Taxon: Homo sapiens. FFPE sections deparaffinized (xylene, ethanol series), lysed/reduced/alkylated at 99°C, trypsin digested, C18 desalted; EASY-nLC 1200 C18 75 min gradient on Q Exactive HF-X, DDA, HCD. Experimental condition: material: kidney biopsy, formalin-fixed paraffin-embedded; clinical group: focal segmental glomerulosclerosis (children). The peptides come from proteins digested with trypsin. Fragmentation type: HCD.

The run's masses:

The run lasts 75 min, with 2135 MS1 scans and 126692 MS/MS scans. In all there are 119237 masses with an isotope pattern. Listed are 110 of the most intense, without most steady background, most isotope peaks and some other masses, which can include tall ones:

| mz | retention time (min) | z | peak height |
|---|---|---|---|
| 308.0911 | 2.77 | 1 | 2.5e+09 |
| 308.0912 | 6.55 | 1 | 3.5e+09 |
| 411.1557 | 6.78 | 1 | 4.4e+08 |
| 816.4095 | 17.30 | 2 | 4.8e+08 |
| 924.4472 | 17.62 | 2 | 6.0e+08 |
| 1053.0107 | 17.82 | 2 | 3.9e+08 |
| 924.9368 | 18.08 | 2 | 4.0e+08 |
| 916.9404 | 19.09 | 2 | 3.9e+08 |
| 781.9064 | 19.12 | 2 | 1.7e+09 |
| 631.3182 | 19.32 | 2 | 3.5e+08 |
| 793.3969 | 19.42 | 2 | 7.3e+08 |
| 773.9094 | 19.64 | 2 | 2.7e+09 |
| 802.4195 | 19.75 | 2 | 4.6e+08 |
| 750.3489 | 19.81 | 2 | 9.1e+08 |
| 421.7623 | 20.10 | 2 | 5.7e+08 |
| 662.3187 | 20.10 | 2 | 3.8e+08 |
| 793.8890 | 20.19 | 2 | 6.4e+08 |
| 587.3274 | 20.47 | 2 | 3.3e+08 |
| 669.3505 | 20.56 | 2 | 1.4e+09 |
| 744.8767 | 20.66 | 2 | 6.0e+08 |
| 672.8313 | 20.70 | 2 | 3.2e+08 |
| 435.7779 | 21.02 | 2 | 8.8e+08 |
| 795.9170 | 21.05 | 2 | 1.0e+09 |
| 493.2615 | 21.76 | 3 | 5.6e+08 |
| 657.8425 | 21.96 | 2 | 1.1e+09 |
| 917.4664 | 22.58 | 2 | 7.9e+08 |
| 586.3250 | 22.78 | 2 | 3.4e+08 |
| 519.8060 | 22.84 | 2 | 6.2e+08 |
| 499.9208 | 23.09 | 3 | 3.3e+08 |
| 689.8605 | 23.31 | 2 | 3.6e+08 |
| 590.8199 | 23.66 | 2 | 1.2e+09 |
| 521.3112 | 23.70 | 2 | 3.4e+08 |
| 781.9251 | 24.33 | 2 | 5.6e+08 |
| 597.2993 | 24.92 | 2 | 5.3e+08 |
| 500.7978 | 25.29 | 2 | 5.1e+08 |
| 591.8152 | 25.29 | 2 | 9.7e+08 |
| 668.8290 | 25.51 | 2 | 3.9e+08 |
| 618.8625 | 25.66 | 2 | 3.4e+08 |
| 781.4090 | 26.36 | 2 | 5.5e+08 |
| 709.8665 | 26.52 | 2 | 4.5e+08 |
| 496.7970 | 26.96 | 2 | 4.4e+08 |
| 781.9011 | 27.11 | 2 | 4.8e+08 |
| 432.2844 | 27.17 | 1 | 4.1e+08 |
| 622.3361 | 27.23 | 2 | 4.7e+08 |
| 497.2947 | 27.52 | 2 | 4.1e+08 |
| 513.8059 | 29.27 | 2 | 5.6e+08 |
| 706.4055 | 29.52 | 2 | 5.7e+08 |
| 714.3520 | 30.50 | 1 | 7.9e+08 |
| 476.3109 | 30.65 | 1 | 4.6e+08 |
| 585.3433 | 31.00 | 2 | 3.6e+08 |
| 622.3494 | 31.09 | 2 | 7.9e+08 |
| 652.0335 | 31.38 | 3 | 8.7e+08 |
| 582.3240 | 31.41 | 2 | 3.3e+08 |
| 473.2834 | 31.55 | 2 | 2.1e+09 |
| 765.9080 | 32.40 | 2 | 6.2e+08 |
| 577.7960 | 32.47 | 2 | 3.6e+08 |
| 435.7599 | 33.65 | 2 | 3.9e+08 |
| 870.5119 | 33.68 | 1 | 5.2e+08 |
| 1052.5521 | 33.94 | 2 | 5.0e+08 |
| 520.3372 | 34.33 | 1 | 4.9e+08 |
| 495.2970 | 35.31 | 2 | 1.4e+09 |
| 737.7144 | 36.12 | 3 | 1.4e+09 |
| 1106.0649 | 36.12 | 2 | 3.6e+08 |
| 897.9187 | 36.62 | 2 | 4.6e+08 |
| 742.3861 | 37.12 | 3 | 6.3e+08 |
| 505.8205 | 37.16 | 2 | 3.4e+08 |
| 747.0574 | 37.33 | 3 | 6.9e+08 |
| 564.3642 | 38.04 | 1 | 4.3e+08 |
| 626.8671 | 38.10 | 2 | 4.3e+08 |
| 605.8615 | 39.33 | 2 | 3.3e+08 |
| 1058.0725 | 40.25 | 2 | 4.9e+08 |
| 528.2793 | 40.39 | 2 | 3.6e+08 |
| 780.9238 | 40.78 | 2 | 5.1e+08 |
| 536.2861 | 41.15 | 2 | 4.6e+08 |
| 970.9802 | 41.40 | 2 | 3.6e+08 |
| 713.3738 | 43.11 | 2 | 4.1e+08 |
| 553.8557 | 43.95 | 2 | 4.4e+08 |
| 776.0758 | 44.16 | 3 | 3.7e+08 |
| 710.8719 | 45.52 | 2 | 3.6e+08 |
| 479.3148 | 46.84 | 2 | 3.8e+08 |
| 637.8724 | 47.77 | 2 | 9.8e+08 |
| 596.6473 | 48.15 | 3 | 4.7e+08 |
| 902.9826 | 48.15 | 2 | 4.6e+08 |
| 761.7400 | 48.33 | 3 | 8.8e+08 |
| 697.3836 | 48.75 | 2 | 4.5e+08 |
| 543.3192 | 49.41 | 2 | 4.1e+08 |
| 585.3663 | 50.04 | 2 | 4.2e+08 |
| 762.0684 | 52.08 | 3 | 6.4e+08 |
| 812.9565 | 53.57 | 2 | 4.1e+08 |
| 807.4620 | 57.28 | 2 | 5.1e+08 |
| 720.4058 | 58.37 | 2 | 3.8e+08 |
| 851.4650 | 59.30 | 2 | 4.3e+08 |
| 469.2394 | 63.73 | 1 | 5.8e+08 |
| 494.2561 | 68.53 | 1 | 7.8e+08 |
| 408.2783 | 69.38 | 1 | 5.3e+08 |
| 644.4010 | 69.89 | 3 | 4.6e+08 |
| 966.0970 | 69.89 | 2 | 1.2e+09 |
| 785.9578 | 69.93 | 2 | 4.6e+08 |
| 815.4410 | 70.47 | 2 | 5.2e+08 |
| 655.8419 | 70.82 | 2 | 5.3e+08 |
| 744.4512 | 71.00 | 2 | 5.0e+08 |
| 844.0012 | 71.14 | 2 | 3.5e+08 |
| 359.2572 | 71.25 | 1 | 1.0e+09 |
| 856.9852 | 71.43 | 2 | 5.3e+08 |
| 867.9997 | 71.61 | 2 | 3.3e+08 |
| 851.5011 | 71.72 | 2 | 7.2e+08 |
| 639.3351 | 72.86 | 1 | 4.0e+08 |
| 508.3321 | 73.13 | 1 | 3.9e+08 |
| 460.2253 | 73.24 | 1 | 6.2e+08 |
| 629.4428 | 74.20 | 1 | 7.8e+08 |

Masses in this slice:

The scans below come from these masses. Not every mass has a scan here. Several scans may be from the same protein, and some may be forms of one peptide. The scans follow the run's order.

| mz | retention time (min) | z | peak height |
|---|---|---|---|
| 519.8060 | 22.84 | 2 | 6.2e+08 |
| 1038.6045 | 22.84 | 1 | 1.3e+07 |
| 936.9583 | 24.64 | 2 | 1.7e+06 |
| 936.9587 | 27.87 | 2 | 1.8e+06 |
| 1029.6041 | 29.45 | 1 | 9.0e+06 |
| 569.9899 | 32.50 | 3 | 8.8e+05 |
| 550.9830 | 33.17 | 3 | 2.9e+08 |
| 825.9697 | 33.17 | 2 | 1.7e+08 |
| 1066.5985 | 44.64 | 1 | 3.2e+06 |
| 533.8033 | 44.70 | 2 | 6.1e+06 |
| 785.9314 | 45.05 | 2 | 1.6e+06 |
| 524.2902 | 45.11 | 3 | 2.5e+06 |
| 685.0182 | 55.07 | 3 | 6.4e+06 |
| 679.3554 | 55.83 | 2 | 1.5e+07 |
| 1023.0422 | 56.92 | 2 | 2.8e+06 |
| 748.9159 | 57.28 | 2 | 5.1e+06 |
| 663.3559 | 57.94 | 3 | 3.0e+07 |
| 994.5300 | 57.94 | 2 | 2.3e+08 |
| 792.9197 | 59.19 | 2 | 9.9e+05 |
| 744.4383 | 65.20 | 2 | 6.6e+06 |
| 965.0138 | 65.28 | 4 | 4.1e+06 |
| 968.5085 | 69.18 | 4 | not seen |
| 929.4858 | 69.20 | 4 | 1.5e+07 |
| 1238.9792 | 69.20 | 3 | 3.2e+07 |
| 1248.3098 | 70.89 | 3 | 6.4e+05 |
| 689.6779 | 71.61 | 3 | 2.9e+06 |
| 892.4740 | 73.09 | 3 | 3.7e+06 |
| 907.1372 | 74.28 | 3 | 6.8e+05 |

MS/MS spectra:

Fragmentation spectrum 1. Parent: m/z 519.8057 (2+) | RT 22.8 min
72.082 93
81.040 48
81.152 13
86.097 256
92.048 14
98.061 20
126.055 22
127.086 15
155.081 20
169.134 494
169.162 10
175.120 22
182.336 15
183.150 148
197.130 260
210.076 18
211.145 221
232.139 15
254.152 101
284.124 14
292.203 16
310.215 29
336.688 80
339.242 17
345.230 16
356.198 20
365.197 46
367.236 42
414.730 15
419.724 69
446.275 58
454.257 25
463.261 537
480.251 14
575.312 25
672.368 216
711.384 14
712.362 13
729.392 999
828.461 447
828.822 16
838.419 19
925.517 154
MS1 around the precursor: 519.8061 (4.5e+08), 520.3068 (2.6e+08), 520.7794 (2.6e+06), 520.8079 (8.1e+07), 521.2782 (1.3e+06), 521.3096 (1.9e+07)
Plausible peptides:
1. IPVGPETLGR (99%)
Fragment assignments:
72.082,Imm-V
86.097,Imm-L/I
127.086,internal-GP-CO
155.081,internal-GP
169.134,internal-PV-CO
175.120,y1
183.150,a2
197.130,internal-PV
211.145,b2
232.139,y2
254.152,internal-PVG
284.124,internal-GPE
292.203,b3-H2O
310.215,b3
336.688,y6++
339.242,a4
345.230,y3
356.198,y7-H2O++
365.197,y7++
367.236,b4
414.730,y8++
446.275,y4
454.257,y9-H2O++
463.261,y9++
575.312,y5
672.368,y6
711.384,y7-H2O
712.362,y7-NH3
729.392,y7
828.461,y8
925.517,y9

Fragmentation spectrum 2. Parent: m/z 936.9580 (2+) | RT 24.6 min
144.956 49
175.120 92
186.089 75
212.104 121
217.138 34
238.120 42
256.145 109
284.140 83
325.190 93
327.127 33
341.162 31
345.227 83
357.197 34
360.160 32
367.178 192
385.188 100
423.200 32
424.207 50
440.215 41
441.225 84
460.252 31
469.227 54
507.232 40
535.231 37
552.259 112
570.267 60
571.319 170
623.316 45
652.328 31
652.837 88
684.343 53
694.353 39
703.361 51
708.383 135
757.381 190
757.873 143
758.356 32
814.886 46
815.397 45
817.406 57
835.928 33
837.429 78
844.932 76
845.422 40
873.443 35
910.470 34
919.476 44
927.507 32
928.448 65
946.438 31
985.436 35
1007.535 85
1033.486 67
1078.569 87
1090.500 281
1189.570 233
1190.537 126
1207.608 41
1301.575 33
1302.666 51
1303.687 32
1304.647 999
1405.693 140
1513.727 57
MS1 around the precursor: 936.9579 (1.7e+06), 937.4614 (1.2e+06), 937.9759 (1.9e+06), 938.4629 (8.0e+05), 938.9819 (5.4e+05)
Plausible peptides:
1. IMDPNIVGSEH(cam)YDVAR (75%)
Fragment assignments:
175.120,y1
217.138,a2
325.190,internal-PNI
345.227,y3
360.160,b3
440.215,internal-DPNI
460.252,y4
623.316,y5
684.343,b6
757.381,y13++
814.886,y14++
817.406,y6
928.448,p-NH3++
946.438,y7
1033.486,y8
1090.500,y9
1189.570,y10
1302.666,y11
1513.727,y13

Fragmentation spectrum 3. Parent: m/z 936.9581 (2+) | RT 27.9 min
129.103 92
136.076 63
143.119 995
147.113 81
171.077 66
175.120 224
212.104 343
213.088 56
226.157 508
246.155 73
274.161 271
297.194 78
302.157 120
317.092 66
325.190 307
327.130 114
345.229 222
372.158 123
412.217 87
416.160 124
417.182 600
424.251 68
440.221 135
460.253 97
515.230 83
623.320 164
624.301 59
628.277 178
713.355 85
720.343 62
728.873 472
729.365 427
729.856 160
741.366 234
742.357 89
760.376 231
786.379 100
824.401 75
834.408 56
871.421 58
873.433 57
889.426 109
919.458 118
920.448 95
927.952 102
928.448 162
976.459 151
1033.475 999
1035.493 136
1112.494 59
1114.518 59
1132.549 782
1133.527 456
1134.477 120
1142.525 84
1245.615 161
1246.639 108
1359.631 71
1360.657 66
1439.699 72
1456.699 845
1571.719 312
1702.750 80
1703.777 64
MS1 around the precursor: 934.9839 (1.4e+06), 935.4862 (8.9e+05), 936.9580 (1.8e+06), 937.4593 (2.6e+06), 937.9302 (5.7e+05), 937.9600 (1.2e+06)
Plausible peptides:
1. (cam)-IMDPNIVGSEHYDVAR (75%)
Fragment assignments:
136.076,Imm-Y
143.119,a1
175.120,y1
212.104,internal-PN
213.088,internal-DP
246.155,y2
274.161,a2
302.157,b2
325.190,internal-PNI
327.130,internal-DPN
345.229,y3
416.160,internal-HYD
417.182,b3
460.253,y4
515.230,internal-HYDV
623.320,y5
628.277,b5
720.343,y13-NH3++
728.873,y13++
741.366,b6
742.357,y6-H2O
760.376,y6
786.379,y14++
871.421,y7-H2O
889.426,y7
927.952,p-H2O++
928.448,p-NH3++
976.459,y8
1033.475,y9
1114.518,y10-H2O
1132.549,y10
1245.615,y11
1439.699,y13-NH3
1456.699,y13
1571.719,y14

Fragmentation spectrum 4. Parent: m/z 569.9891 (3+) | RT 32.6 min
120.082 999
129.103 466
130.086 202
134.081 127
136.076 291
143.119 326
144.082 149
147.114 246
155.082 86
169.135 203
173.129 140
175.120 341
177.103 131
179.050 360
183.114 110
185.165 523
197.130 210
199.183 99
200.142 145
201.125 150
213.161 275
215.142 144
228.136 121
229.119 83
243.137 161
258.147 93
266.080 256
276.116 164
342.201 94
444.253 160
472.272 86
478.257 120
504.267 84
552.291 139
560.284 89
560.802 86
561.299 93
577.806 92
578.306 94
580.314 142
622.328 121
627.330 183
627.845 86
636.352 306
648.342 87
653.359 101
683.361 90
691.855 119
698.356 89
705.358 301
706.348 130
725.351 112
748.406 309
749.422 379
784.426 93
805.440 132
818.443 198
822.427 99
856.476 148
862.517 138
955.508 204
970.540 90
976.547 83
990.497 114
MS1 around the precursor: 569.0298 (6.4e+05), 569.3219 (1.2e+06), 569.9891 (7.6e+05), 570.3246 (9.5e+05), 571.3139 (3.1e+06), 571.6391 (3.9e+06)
Plausible peptides:
1. LVLEVAQHLGE(cam)STVR (70%)
Fragment assignments:
175.120,y1
185.165,a2
213.161,b2
444.253,y4-H2O
478.257,y8++
577.806,y10++
578.306,y10++ isotope
627.330,y11++
648.342,y5
691.855,y12++
705.358,y6
748.406,y13++
818.443,y7
955.508,y8

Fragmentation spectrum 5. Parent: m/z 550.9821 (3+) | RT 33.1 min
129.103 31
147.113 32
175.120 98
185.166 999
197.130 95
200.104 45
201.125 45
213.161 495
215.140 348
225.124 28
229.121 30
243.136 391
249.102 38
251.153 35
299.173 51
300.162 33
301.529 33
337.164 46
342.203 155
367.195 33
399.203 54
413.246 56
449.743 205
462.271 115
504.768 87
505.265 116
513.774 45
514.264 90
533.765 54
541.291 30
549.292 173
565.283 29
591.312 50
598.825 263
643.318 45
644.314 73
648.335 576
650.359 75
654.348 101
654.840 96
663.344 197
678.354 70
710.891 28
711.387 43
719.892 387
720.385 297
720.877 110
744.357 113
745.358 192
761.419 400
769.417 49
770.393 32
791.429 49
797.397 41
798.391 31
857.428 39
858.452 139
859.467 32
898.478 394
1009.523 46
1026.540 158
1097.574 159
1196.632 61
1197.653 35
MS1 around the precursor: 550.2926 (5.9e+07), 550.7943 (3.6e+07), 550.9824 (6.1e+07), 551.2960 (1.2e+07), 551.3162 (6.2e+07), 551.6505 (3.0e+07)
Plausible peptides:
1. LVLEVAQHLGESTVR (99%)
Fragment assignments:
175.120,y1
185.166,a2
200.104,internal-AQ
201.125,internal-TV
213.161,b2
215.140,internal-LE-CO
225.124,internal-LE-H2O
229.121,internal-EV
243.136,internal-LE
251.153,internal-HL
299.173,internal-VAQ
337.164,internal-AQH
342.203,internal-VLE
449.743,y8++
462.271,y4
504.768,y9-H2O++
513.774,y9++
549.292,y10++
591.312,y5
598.825,y11++
648.335,y6
654.348,y12-H2O++
654.840,y12-NH3++
663.344,y12++
710.891,y13-H2O++
711.387,y13-H2O++ isotope
719.892,y13++
761.419,y7
769.417,y14++
898.478,y8
1026.540,y9
1097.574,y10
1196.632,y11

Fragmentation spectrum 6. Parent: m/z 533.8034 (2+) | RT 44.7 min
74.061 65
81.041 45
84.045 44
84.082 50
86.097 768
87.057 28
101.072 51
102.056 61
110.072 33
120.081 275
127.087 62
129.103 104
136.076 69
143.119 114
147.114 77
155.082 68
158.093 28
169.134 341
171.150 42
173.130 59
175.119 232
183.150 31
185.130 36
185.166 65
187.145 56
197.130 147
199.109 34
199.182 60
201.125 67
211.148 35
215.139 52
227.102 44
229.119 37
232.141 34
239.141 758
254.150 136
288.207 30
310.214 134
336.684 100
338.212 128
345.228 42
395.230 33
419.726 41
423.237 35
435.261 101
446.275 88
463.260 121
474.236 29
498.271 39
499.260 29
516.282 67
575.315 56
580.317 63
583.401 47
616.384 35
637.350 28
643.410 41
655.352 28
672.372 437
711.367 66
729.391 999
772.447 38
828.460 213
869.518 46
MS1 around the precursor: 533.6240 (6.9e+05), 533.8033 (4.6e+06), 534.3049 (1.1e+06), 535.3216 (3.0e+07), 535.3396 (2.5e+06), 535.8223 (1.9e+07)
Relative to scan 1, the neutral mass is about 28.00 Da heavier. Shared peaks include scan 1's y3, y4, y5, y6, y6++, y7, y8 and y9++. Shifted by that mass: that scan's b2 to 239.141, b3 to 338.212, b4 to 395.230.
Plausible peptides:
1. (fo)-IPVGPETLGR (85%)
Fragment assignments:
74.061,Imm-T
84.045,Imm-E-H2O
86.097,Imm-L/I
102.056,Imm-E
127.087,internal-GP-CO
155.082,internal-GP
158.093,y1-NH3
169.134,internal-PV-CO
175.119,y1
187.145,internal-TL-CO
197.130,internal-PV
199.109,internal-PE-CO
211.148,a2
215.139,internal-TL
227.102,internal-PE
232.141,y2
239.141,b2
254.150,internal-PVG
310.214,a3
336.684,y6++
338.212,b3
345.228,y3
395.230,b4
446.275,y4
463.260,y9++
575.315,y5
655.352,y6-NH3
672.372,y6
729.391,y7
828.460,y8

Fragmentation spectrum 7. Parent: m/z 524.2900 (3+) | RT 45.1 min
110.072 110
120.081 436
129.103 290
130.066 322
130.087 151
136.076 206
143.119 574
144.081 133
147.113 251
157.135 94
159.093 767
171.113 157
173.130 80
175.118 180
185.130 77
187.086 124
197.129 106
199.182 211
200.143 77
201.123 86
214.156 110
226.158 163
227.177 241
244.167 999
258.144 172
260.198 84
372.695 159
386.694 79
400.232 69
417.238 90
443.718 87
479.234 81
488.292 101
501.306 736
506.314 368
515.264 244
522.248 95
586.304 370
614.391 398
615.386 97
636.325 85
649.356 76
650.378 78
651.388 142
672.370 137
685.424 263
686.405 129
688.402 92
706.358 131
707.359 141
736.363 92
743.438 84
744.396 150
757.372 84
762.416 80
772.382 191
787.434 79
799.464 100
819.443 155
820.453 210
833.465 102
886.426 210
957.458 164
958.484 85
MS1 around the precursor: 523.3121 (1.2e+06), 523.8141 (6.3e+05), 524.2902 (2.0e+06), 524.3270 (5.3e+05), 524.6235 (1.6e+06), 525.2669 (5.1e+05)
Plausible peptides:
1. AK(me)WDAWNALGSLPK (85%)
Fragment assignments:
129.103,y1-H2O
130.087,y1-NH3
143.119,internal-LG-CO
147.113,y1
157.135,internal-AL-CO
159.093,Imm-W
171.113,internal-LG
173.130,internal-SL-CO
185.130,internal-AL
197.129,b2-NH3
201.123,internal-SL
214.156,b2
226.158,y2-H2O
244.167,y2
258.144,internal-LGS
386.694,b6++
400.232,b3
443.718,b7++
479.234,b8++
501.306,y5
515.264,b4
586.304,b5
614.391,y6
685.424,y7
772.382,b6
799.464,y8
886.426,b7
957.458,b8

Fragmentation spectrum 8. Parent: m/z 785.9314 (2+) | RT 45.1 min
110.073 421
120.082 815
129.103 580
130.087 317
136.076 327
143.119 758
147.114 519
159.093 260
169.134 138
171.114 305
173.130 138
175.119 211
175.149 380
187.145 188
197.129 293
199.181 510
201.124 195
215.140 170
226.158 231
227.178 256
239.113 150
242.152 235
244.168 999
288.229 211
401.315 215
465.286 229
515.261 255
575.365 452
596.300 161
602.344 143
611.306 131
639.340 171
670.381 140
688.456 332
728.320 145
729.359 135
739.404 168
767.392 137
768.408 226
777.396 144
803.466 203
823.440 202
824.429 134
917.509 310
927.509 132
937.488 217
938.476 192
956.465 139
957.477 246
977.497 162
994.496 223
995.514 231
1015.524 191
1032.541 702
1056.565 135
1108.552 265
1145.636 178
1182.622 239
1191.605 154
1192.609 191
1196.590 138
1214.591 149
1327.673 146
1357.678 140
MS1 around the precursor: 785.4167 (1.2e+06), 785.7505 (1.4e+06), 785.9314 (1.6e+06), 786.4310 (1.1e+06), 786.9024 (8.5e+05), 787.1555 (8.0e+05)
Plausible peptides:
1. AK(me)WDAWNALGSLPK (40%)
Fragment assignments:
129.103,y1-H2O
130.087,y1-NH3
147.114,y1
159.093,Imm-W
197.129,b2-NH3
242.152,internal-ALG
244.168,y2
515.261,b4
777.396,p-NH3++
957.477,b8
1056.565,y10
1196.590,b11-H2O
1214.591,b11
1327.673,b12
1357.678,y12

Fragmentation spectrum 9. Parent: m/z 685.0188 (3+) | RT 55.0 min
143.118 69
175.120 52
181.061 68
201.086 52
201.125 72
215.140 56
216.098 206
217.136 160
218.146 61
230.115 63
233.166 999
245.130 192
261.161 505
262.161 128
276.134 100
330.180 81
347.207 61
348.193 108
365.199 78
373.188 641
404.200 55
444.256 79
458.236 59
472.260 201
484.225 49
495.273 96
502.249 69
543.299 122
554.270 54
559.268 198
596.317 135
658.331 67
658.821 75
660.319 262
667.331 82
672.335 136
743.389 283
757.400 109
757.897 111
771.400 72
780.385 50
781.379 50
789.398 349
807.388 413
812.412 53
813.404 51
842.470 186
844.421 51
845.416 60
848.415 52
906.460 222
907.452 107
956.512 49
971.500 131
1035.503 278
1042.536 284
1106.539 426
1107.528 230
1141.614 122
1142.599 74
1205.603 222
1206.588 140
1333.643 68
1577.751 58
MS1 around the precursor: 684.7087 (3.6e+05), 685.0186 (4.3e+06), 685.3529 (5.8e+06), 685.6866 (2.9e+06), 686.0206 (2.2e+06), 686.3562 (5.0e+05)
Plausible peptides: unidentified

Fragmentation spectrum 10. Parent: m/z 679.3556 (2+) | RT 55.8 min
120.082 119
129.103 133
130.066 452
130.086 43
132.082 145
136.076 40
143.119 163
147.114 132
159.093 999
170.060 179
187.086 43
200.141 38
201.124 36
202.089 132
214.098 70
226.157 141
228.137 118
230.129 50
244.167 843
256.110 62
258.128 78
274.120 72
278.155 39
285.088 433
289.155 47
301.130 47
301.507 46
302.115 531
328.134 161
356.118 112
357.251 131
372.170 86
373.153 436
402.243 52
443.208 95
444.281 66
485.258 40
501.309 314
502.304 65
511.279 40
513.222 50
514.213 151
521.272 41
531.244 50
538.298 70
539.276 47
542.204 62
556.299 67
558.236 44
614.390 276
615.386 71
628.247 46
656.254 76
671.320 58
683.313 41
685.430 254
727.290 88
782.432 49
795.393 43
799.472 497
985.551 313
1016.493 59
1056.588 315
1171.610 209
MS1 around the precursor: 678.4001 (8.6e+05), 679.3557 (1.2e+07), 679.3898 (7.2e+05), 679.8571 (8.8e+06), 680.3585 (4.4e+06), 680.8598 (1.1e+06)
Against scan 7, this peptide measures about 213.15 Da lighter. Shared peaks include scan 7's y1, y2, y5, y6, y7 and y8. Moved by the same mass: scan 7's b4 to 302.115 (b2 here), b5 to 373.153 (b3 here).
Plausible peptides:
1. WDAWNALGSLPK (99%)
Fragment assignments:
129.103,y1-H2O
130.086,y1-NH3
147.114,y1
159.093,Imm-W
201.124,internal-SL
226.157,y2-H2O
244.167,y2
274.120,a2
301.130,internal-WN
302.115,b2
357.251,y3
372.170,internal-AWN
373.153,b3
443.208,internal-AWNA
444.281,y4
501.309,y5
614.390,y6
656.254,b5-NH3
685.430,y7
727.290,b6-NH3
799.472,y8
985.551,y9
1056.588,y10
1171.610,y11

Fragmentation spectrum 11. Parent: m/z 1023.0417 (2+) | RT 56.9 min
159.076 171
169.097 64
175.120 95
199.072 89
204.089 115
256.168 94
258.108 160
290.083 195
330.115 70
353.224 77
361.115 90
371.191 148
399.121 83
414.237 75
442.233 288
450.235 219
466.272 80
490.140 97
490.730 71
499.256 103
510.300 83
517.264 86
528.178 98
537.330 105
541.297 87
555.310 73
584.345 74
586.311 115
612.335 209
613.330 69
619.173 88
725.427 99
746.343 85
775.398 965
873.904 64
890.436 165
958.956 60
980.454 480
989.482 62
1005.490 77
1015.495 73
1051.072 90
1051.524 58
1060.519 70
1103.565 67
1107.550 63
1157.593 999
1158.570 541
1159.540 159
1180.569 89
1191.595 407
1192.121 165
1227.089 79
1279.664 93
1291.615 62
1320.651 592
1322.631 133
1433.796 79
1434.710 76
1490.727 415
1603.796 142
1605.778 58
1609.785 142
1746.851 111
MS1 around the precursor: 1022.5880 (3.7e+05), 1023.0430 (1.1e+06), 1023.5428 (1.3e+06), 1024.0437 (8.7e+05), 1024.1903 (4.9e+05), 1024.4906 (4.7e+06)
Plausible peptides:
1. (cam)-AIAELGIYPAVDPLDSTSR (50%)
2. AIAE(cam)LGIYPAVDPLDSTSR (35%)
The site of the modification is ambiguous.
Fragment assignments (first sequence):
169.097,internal-PA
175.120,y1
414.237,a4
442.233,b4
450.235,y4
555.310,b5
584.345,a6
612.335,b6
725.427,b7
775.398,y7
890.436,y8
989.482,y9
1060.519,y10
1157.593,y11
1320.651,y12
1490.727,y14

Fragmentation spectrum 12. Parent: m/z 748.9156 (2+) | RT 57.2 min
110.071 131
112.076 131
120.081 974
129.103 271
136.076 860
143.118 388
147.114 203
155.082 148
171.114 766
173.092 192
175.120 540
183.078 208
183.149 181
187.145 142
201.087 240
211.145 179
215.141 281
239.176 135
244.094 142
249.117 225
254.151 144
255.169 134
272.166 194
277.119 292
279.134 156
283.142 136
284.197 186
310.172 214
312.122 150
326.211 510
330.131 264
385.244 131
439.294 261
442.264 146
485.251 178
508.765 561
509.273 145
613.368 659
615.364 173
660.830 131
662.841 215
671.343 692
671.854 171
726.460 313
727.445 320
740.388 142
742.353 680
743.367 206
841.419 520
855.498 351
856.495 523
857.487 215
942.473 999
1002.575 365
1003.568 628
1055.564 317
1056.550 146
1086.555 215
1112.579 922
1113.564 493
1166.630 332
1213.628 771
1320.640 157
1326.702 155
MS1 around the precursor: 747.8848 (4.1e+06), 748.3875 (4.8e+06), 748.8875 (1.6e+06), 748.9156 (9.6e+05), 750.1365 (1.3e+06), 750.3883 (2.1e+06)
Plausible peptides:
1. VALTGLTVAE(cam)YFR (75%)
Fragment assignments:
120.081,Imm-F
136.076,Imm-Y
143.118,a2
171.114,b2
175.120,y1
187.145,internal-LT-CO
215.141,internal-LT
284.197,b3
385.244,b4
442.264,b5
485.251,y3
740.388,p-NH3++
742.353,y5
841.419,y6
942.473,y7
1055.564,y8
1112.579,y9
1213.628,y10
1326.702,y11

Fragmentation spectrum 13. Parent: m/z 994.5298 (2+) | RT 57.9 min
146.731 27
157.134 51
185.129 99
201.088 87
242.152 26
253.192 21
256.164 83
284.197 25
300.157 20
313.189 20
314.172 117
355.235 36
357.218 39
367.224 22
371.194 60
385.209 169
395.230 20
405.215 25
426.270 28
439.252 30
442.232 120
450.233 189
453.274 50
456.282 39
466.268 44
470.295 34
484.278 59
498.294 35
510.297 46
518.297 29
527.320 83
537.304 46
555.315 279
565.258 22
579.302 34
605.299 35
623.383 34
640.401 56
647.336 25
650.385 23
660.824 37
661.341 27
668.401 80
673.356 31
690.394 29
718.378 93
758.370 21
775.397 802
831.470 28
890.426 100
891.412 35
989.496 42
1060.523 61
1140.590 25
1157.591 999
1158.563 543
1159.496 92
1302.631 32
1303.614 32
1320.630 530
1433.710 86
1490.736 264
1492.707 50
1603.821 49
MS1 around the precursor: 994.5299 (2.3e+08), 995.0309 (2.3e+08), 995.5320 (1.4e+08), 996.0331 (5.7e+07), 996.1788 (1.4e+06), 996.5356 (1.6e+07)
Plausible peptides:
1. AIAELGIYPAVDPLDSTSR (99%)
Fragment assignments:
157.134,a2
185.129,b2
201.088,internal-AE
256.164,b3
284.197,internal-LGI
300.157,internal-ELG
314.172,internal-IAE
371.194,internal-AELG
385.209,b4
450.233,y4
470.295,a5
498.294,b5
527.320,a6
537.304,b6-H2O
555.315,b6
565.258,y5
579.302,y11++
640.401,a7
650.385,b7-H2O
660.824,y12++
668.401,b7
758.370,y7-NH3
775.397,y7
831.470,b8
890.426,y8
989.496,y9
1060.523,y10
1157.591,y11
1302.631,y12-H2O
1303.614,y12-NH3
1320.630,y12
1433.710,y13
1490.736,y14
1603.821,y15

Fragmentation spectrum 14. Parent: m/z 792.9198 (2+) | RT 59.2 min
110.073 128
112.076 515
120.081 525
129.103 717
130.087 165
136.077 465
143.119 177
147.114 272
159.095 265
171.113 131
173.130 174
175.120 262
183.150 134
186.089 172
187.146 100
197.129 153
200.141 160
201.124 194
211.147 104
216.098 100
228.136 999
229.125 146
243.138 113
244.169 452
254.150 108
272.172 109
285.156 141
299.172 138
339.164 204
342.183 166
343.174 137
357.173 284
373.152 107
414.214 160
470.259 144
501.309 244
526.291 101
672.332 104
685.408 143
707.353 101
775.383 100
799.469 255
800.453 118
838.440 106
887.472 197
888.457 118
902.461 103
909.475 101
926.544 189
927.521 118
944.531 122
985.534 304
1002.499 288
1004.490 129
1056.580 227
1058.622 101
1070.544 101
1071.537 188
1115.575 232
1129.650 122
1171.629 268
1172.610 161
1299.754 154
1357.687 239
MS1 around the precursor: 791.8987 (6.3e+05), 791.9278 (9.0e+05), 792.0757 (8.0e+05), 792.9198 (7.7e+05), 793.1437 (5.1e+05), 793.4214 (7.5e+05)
Against scan 7, this peptide measures about 13.98 Da heavier. Recurring here: that scan's y1, y2, y5 and y8. Moved by the same mass: scan 7's b2 to 228.136, b3 to 414.214.
Plausible peptides:
1. AK(fo)WDAWNALGSLPK (60%)
2. (fo)-AKWDAWNALGSLPK (30%)
The site of the modification is ambiguous.
Fragment assignments (first sequence):
129.103,y1-H2O
130.087,y1-NH3
147.114,y1
159.095,Imm-W
200.141,a2
228.136,b2
244.169,y2
299.172,internal-NAL
373.152,internal-WDA
414.214,b3
501.309,y5
799.469,y8
985.534,y9
1056.580,y10
1171.629,y11
1357.687,y12

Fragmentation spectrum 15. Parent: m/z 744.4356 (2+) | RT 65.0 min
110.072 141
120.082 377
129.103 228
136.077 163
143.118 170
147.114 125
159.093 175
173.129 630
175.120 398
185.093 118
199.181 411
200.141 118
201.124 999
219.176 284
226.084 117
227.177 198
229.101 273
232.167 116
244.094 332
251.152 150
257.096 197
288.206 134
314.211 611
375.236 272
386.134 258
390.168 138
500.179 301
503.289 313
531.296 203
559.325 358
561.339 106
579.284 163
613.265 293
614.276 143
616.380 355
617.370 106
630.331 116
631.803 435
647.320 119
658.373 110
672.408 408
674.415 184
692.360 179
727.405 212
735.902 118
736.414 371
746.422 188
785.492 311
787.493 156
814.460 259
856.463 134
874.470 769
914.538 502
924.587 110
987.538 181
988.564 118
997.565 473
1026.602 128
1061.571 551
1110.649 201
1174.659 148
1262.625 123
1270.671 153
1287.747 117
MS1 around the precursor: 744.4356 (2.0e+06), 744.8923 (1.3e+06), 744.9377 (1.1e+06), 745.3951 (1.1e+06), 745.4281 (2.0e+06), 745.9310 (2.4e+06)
Plausible peptides: no confident match

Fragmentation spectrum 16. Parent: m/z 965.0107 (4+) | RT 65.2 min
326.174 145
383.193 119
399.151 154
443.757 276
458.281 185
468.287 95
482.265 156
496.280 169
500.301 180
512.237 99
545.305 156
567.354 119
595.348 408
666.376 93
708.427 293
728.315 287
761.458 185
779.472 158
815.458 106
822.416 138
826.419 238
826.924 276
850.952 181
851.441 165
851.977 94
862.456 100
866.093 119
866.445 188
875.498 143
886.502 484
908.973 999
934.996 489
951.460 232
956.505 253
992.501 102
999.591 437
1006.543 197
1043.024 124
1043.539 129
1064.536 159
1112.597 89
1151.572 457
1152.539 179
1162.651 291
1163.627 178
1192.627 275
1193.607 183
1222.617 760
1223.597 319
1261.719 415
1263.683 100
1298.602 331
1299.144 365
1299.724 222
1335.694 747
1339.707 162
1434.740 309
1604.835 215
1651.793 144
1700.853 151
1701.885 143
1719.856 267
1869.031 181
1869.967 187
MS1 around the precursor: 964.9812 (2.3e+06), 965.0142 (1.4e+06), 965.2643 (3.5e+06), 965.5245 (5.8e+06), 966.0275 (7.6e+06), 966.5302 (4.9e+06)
Plausible peptides:
1. K(me)GSITSVQAIYVPADDLTDPAPATTFAHLDATTVLSR (35%)
Fragment assignments:
383.193,internal-VPAD
399.151,internal-PADD
443.757,b9++
500.301,b10++
512.237,internal-PADDL
815.458,b8
850.952,y16++
862.456,y8
866.093,y25+++
886.502,b9
934.996,y18++
992.501,y19++
999.591,b10
1043.024,y20++
1043.539,b20++
1112.597,y10
1162.651,b11
1261.719,b12

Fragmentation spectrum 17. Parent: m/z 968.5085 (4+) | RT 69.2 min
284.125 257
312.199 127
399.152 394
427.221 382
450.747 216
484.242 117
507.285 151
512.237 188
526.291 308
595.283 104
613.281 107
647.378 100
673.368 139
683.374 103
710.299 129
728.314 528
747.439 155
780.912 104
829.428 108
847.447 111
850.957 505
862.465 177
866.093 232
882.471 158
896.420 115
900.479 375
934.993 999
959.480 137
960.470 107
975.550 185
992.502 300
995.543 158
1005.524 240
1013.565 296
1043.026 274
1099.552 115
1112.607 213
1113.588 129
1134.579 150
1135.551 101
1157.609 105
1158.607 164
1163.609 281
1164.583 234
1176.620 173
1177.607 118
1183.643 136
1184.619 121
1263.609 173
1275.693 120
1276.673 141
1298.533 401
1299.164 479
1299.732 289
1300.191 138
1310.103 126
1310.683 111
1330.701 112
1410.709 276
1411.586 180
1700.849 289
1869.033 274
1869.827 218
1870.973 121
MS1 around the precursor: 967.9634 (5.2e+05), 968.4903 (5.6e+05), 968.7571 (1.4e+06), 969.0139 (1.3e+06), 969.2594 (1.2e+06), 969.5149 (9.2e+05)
Plausible peptides:
1. K(fo)GSITSVQAIYVPADDLTDPAPATTFAHLDATTVLSR (25%)
2. (fo)-KGSITSVQAIYVPADDLTDPAPATTFAHLDATTVLSR (15%)
The site of the modification is ambiguous.
Fragment assignments (first sequence):
284.125,b3-NH3
399.152,internal-PADD
427.221,internal-LTDP
450.747,b9++
507.285,b10++
512.237,internal-PADDL
613.281,internal-PADDLT
683.374,b7-H2O
747.439,y7
829.428,b8
850.957,y16++
862.465,y8
866.093,y25+++
882.471,b9-H2O
900.479,b9
934.993,y18++
975.550,y9
992.502,y19++
995.543,b10-H2O
1013.565,b10
1043.026,y20++
1099.552,b32+++
1112.607,y10
1134.579,b22++
1158.607,b11-H2O
1176.620,b11
1183.643,y11
1275.693,b12
1330.701,y12
1870.973,b18-NH3

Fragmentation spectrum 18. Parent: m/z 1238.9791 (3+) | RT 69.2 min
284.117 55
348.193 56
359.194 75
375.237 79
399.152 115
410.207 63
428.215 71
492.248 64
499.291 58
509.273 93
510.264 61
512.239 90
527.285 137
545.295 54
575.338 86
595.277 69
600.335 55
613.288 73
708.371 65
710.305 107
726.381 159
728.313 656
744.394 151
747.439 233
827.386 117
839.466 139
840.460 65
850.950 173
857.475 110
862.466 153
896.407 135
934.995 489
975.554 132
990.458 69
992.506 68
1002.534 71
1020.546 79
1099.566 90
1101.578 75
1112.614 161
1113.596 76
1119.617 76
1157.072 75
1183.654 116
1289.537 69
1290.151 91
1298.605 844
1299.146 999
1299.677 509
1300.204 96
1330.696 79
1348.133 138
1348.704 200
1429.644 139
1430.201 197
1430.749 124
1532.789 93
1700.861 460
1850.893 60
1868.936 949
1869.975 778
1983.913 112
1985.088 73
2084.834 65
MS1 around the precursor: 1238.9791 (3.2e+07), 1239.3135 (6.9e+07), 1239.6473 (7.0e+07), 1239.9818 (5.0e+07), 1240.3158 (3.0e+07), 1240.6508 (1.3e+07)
Plausible peptides:
1. GSITSVQAIYVPADDLTDPAPATTFAHLDATTVLSR (99%)
Fragment assignments:
348.193,internal-AIY
359.194,b4
375.237,y3
399.152,internal-PADD
428.215,b5-H2O
512.239,internal-PADDL
527.285,b6-H2O
545.295,b6
613.288,internal-PADDLT
726.381,b8-H2O
744.394,b8
747.439,y7
839.466,b9-H2O
840.460,b9-NH3
850.950,y16++
857.475,b9
862.466,y8
934.995,y18++
975.554,y9
992.506,y19++
1002.534,b10-H2O
1020.546,b10
1099.566,y21++
1101.578,b11-H2O
1112.614,y10
1119.617,b11
1157.072,y22++
1183.654,y11
1290.151,y25-NH3++
1330.696,y12
1532.789,y14

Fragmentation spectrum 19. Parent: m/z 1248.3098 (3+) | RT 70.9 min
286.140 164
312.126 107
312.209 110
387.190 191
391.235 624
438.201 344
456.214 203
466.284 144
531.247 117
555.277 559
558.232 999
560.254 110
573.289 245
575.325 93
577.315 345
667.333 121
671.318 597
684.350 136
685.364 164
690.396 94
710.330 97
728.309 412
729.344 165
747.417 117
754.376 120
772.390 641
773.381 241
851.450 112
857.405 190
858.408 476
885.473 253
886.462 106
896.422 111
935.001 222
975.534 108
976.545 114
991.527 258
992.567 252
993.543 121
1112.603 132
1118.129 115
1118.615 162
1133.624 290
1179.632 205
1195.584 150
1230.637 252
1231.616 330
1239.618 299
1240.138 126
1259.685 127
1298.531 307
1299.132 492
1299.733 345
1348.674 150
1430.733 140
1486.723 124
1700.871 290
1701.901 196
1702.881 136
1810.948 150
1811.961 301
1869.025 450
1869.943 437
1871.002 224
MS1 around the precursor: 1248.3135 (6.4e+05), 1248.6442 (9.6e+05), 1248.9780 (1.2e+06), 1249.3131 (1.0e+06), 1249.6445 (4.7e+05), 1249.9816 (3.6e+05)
Plausible peptides:
1. (fo)-GSITSVQAIYVPADDLTDPAPATTFAHLDATTVLSR (40%)
Fragment assignments:
286.140,b3
387.190,b4
456.214,b5-H2O
555.277,b6-H2O
573.289,b6
754.376,b8-H2O
772.390,b8
885.473,b9
886.462,y17++
935.001,y18++
975.534,y9
976.545,y9 isotope
1112.603,y10
1430.733,b14
1700.871,y16

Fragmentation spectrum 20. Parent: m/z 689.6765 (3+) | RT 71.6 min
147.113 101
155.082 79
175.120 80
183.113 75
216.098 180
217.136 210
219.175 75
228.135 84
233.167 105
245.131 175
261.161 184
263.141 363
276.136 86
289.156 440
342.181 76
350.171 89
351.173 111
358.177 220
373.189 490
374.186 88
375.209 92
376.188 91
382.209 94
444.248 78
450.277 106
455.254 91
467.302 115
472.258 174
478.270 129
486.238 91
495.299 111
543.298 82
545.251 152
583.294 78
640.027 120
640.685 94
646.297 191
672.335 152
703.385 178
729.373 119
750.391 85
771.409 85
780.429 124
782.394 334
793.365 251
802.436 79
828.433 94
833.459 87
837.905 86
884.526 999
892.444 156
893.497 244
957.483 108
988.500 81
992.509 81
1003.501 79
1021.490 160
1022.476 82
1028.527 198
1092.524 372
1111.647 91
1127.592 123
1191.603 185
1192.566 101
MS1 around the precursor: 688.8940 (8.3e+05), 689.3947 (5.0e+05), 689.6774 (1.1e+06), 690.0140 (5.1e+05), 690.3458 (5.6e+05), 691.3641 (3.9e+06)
Plausible peptides:
1. (fo)-FLSQPFQVAEVFTGHM(ox)GK (80%)
Fragment assignments:
147.113,y1
261.161,a2
289.156,b2
351.173,y3
358.177,b3-H2O
373.189,internal-QPF
376.188,b3
472.258,internal-PFQV
486.238,b4-H2O
543.298,internal-PFQVA
545.251,y5
583.294,b5-H2O
646.297,y6
672.335,internal-PFQVAE
729.373,y7-CH4SO
750.391,y14-CH4SO++
782.394,y14++
793.365,y7
837.905,y15-NH3++
892.444,y8
957.483,b8-H2O
1021.490,y9
1028.527,b9-H2O
1092.524,y10
1127.592,y11-CH4SO
1191.603,y11

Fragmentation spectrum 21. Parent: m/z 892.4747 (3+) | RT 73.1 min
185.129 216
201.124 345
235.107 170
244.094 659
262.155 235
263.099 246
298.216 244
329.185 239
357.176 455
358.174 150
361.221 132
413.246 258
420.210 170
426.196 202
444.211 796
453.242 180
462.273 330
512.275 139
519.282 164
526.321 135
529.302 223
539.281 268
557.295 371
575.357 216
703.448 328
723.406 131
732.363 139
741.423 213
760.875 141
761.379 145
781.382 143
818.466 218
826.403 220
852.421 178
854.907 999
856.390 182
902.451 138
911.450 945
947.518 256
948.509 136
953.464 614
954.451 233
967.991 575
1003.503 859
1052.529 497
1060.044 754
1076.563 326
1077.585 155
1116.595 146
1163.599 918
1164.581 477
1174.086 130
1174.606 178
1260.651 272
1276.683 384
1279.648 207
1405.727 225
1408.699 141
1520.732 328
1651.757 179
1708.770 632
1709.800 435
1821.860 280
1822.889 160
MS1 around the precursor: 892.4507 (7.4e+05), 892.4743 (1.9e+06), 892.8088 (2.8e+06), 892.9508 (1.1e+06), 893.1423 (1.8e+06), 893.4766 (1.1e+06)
Plausible peptides:
1. SLQDIIAILGMDELSEEDKLTVSR (99%)
Fragment assignments:
185.129,internal-IA
201.124,b2
244.094,internal-QD
262.155,y2
298.216,internal-IIA
329.185,b3
357.176,internal-LQD
361.221,y3
426.196,b4-H2O
444.211,b4
462.273,y4
529.302,a5
539.281,b5-H2O
557.295,b5
575.357,y5
703.448,y6
723.406,b7-H2O
741.423,b7
760.875,y13++
761.379,y13++ isotope
818.466,y7
826.403,y14++
854.907,y15++
902.451,y16-H2O++
911.450,y16++
947.518,y8
967.991,y17++
1003.503,y18++
1060.044,y19++
1076.563,y9
1116.595,y20++
1163.599,y10
1174.086,y21++
1276.683,y11
1405.727,y12
1520.732,y13
1651.757,y14
1821.860,y16

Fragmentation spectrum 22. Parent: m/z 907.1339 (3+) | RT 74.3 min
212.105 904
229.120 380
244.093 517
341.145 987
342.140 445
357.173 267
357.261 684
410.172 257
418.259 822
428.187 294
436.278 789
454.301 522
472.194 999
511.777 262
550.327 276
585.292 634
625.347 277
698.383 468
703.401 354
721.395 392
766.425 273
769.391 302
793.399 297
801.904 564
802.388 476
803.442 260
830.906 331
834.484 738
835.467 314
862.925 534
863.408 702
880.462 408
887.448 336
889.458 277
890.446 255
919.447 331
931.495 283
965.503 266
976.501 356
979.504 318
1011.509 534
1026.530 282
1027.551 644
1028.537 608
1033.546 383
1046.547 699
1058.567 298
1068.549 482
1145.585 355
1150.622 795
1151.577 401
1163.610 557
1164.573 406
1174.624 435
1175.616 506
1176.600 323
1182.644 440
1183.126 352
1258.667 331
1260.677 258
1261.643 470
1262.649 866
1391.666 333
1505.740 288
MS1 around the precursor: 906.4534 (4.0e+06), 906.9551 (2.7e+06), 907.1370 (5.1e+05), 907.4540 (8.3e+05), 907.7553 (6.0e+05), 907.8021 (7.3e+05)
Plausible peptides:
1. (fo)-SLQDIIAILGM(ox)DELSEEDKLTVSR (40%)
Fragment assignments:
229.120,b2
357.173,b3
585.292,b5
698.383,b6
830.906,y15-CH4SO++
862.925,y15++
887.448,y16-CH4SO++
919.447,y16++
1011.509,y18++
1058.567,y9-H2O
1145.585,y10-H2O
1163.610,y10
1258.667,y11-H2O

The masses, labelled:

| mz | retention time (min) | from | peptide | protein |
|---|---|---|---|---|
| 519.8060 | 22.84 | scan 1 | IPVGPETLGR | ATP5F1B |
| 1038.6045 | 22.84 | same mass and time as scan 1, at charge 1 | IPVGPETLGR | ATP5F1B |
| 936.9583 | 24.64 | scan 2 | IMDPNIVGSEH(cam)YDVAR (uncertain) | ATP5F1B, if the peptide is right |
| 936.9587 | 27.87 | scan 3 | (cam)-IMDPNIVGSEHYDVAR (uncertain) | ATP5F1B, if the peptide is right |
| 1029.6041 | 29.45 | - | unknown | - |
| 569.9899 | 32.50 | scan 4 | LVLEVAQHLGE(cam)STVR (uncertain) | ATP5F1B, if the peptide is right |
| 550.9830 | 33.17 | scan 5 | LVLEVAQHLGESTVR | ATP5F1B |
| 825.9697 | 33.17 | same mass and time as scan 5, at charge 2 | LVLEVAQHLGESTVR | ATP5F1B |
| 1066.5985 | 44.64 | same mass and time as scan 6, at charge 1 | (fo)-IPVGPETLGR | ATP5F1B |
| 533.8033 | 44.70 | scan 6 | (fo)-IPVGPETLGR | ATP5F1B |
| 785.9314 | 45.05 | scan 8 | AK(me)WDAWNALGSLPK (only a guess) | ECI2, if the peptide is right |
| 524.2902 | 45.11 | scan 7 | AK(me)WDAWNALGSLPK | ECI2 |
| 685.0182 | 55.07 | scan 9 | unknown | - |
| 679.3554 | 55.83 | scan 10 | WDAWNALGSLPK | ECI2 |
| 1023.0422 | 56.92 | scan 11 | (cam)-AIAELGIYPAVDPLDSTSR (site uncertain) | ATP5F1B |
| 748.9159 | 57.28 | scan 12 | VALTGLTVAE(cam)YFR (uncertain) | ATP5F1B, if the peptide is right |
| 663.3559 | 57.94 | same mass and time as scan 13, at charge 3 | AIAELGIYPAVDPLDSTSR | ATP5F1B |
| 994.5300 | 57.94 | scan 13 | AIAELGIYPAVDPLDSTSR | ATP5F1B |
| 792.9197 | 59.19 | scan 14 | AK(fo)WDAWNALGSLPK (site uncertain) | ECI2 |
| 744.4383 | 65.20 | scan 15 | unknown | - |
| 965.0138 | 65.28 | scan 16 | K(me)GSITSVQAIYVPADDLTDPAPATTFAHLDATTVLSR (only a guess) | ATP5F1B, if the peptide is right |
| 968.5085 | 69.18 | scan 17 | K(fo)GSITSVQAIYVPADDLTDPAPATTFAHLDATTVLSR (only a guess) | ATP5F1B, if the peptide is right |
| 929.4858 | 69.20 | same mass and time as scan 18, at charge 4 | GSITSVQAIYVPADDLTDPAPATTFAHLDATTVLSR | ATP5F1B |
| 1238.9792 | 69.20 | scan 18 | GSITSVQAIYVPADDLTDPAPATTFAHLDATTVLSR | ATP5F1B |
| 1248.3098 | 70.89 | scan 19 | (fo)-GSITSVQAIYVPADDLTDPAPATTFAHLDATTVLSR (only a guess) | ATP5F1B, if the peptide is right |
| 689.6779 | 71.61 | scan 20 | (fo)-FLSQPFQVAEVFTGHM(ox)GK (uncertain) | ATP5F1B, if the peptide is right |
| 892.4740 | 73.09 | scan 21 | SLQDIIAILGMDELSEEDKLTVSR | ATP5F1B |
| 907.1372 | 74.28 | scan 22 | (fo)-SLQDIIAILGM(ox)DELSEEDKLTVSR (only a guess) | ATP5F1B, if the peptide is right |

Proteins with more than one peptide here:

- Scans 1, 5, 6, 11, 13, 18 and 21: 5 peptides of ATP synthase F(1) complex subunit beta, mitochondrial (ATP5F1B, P06576). These scans cover residues 95-109, 134-143, 352-406 and 433-456 of its 529 residues. Scans 2, 3, 4, 12, 16, 17, 19, 20 and 22 may belong here too.
- Scans 7, 10 and 14: 2 peptides of Enoyl-CoA delta isomerase 2 (ECI2, O75521). These scans cover residues 91-104 of its 394 residues. Scan 8 may belong here too.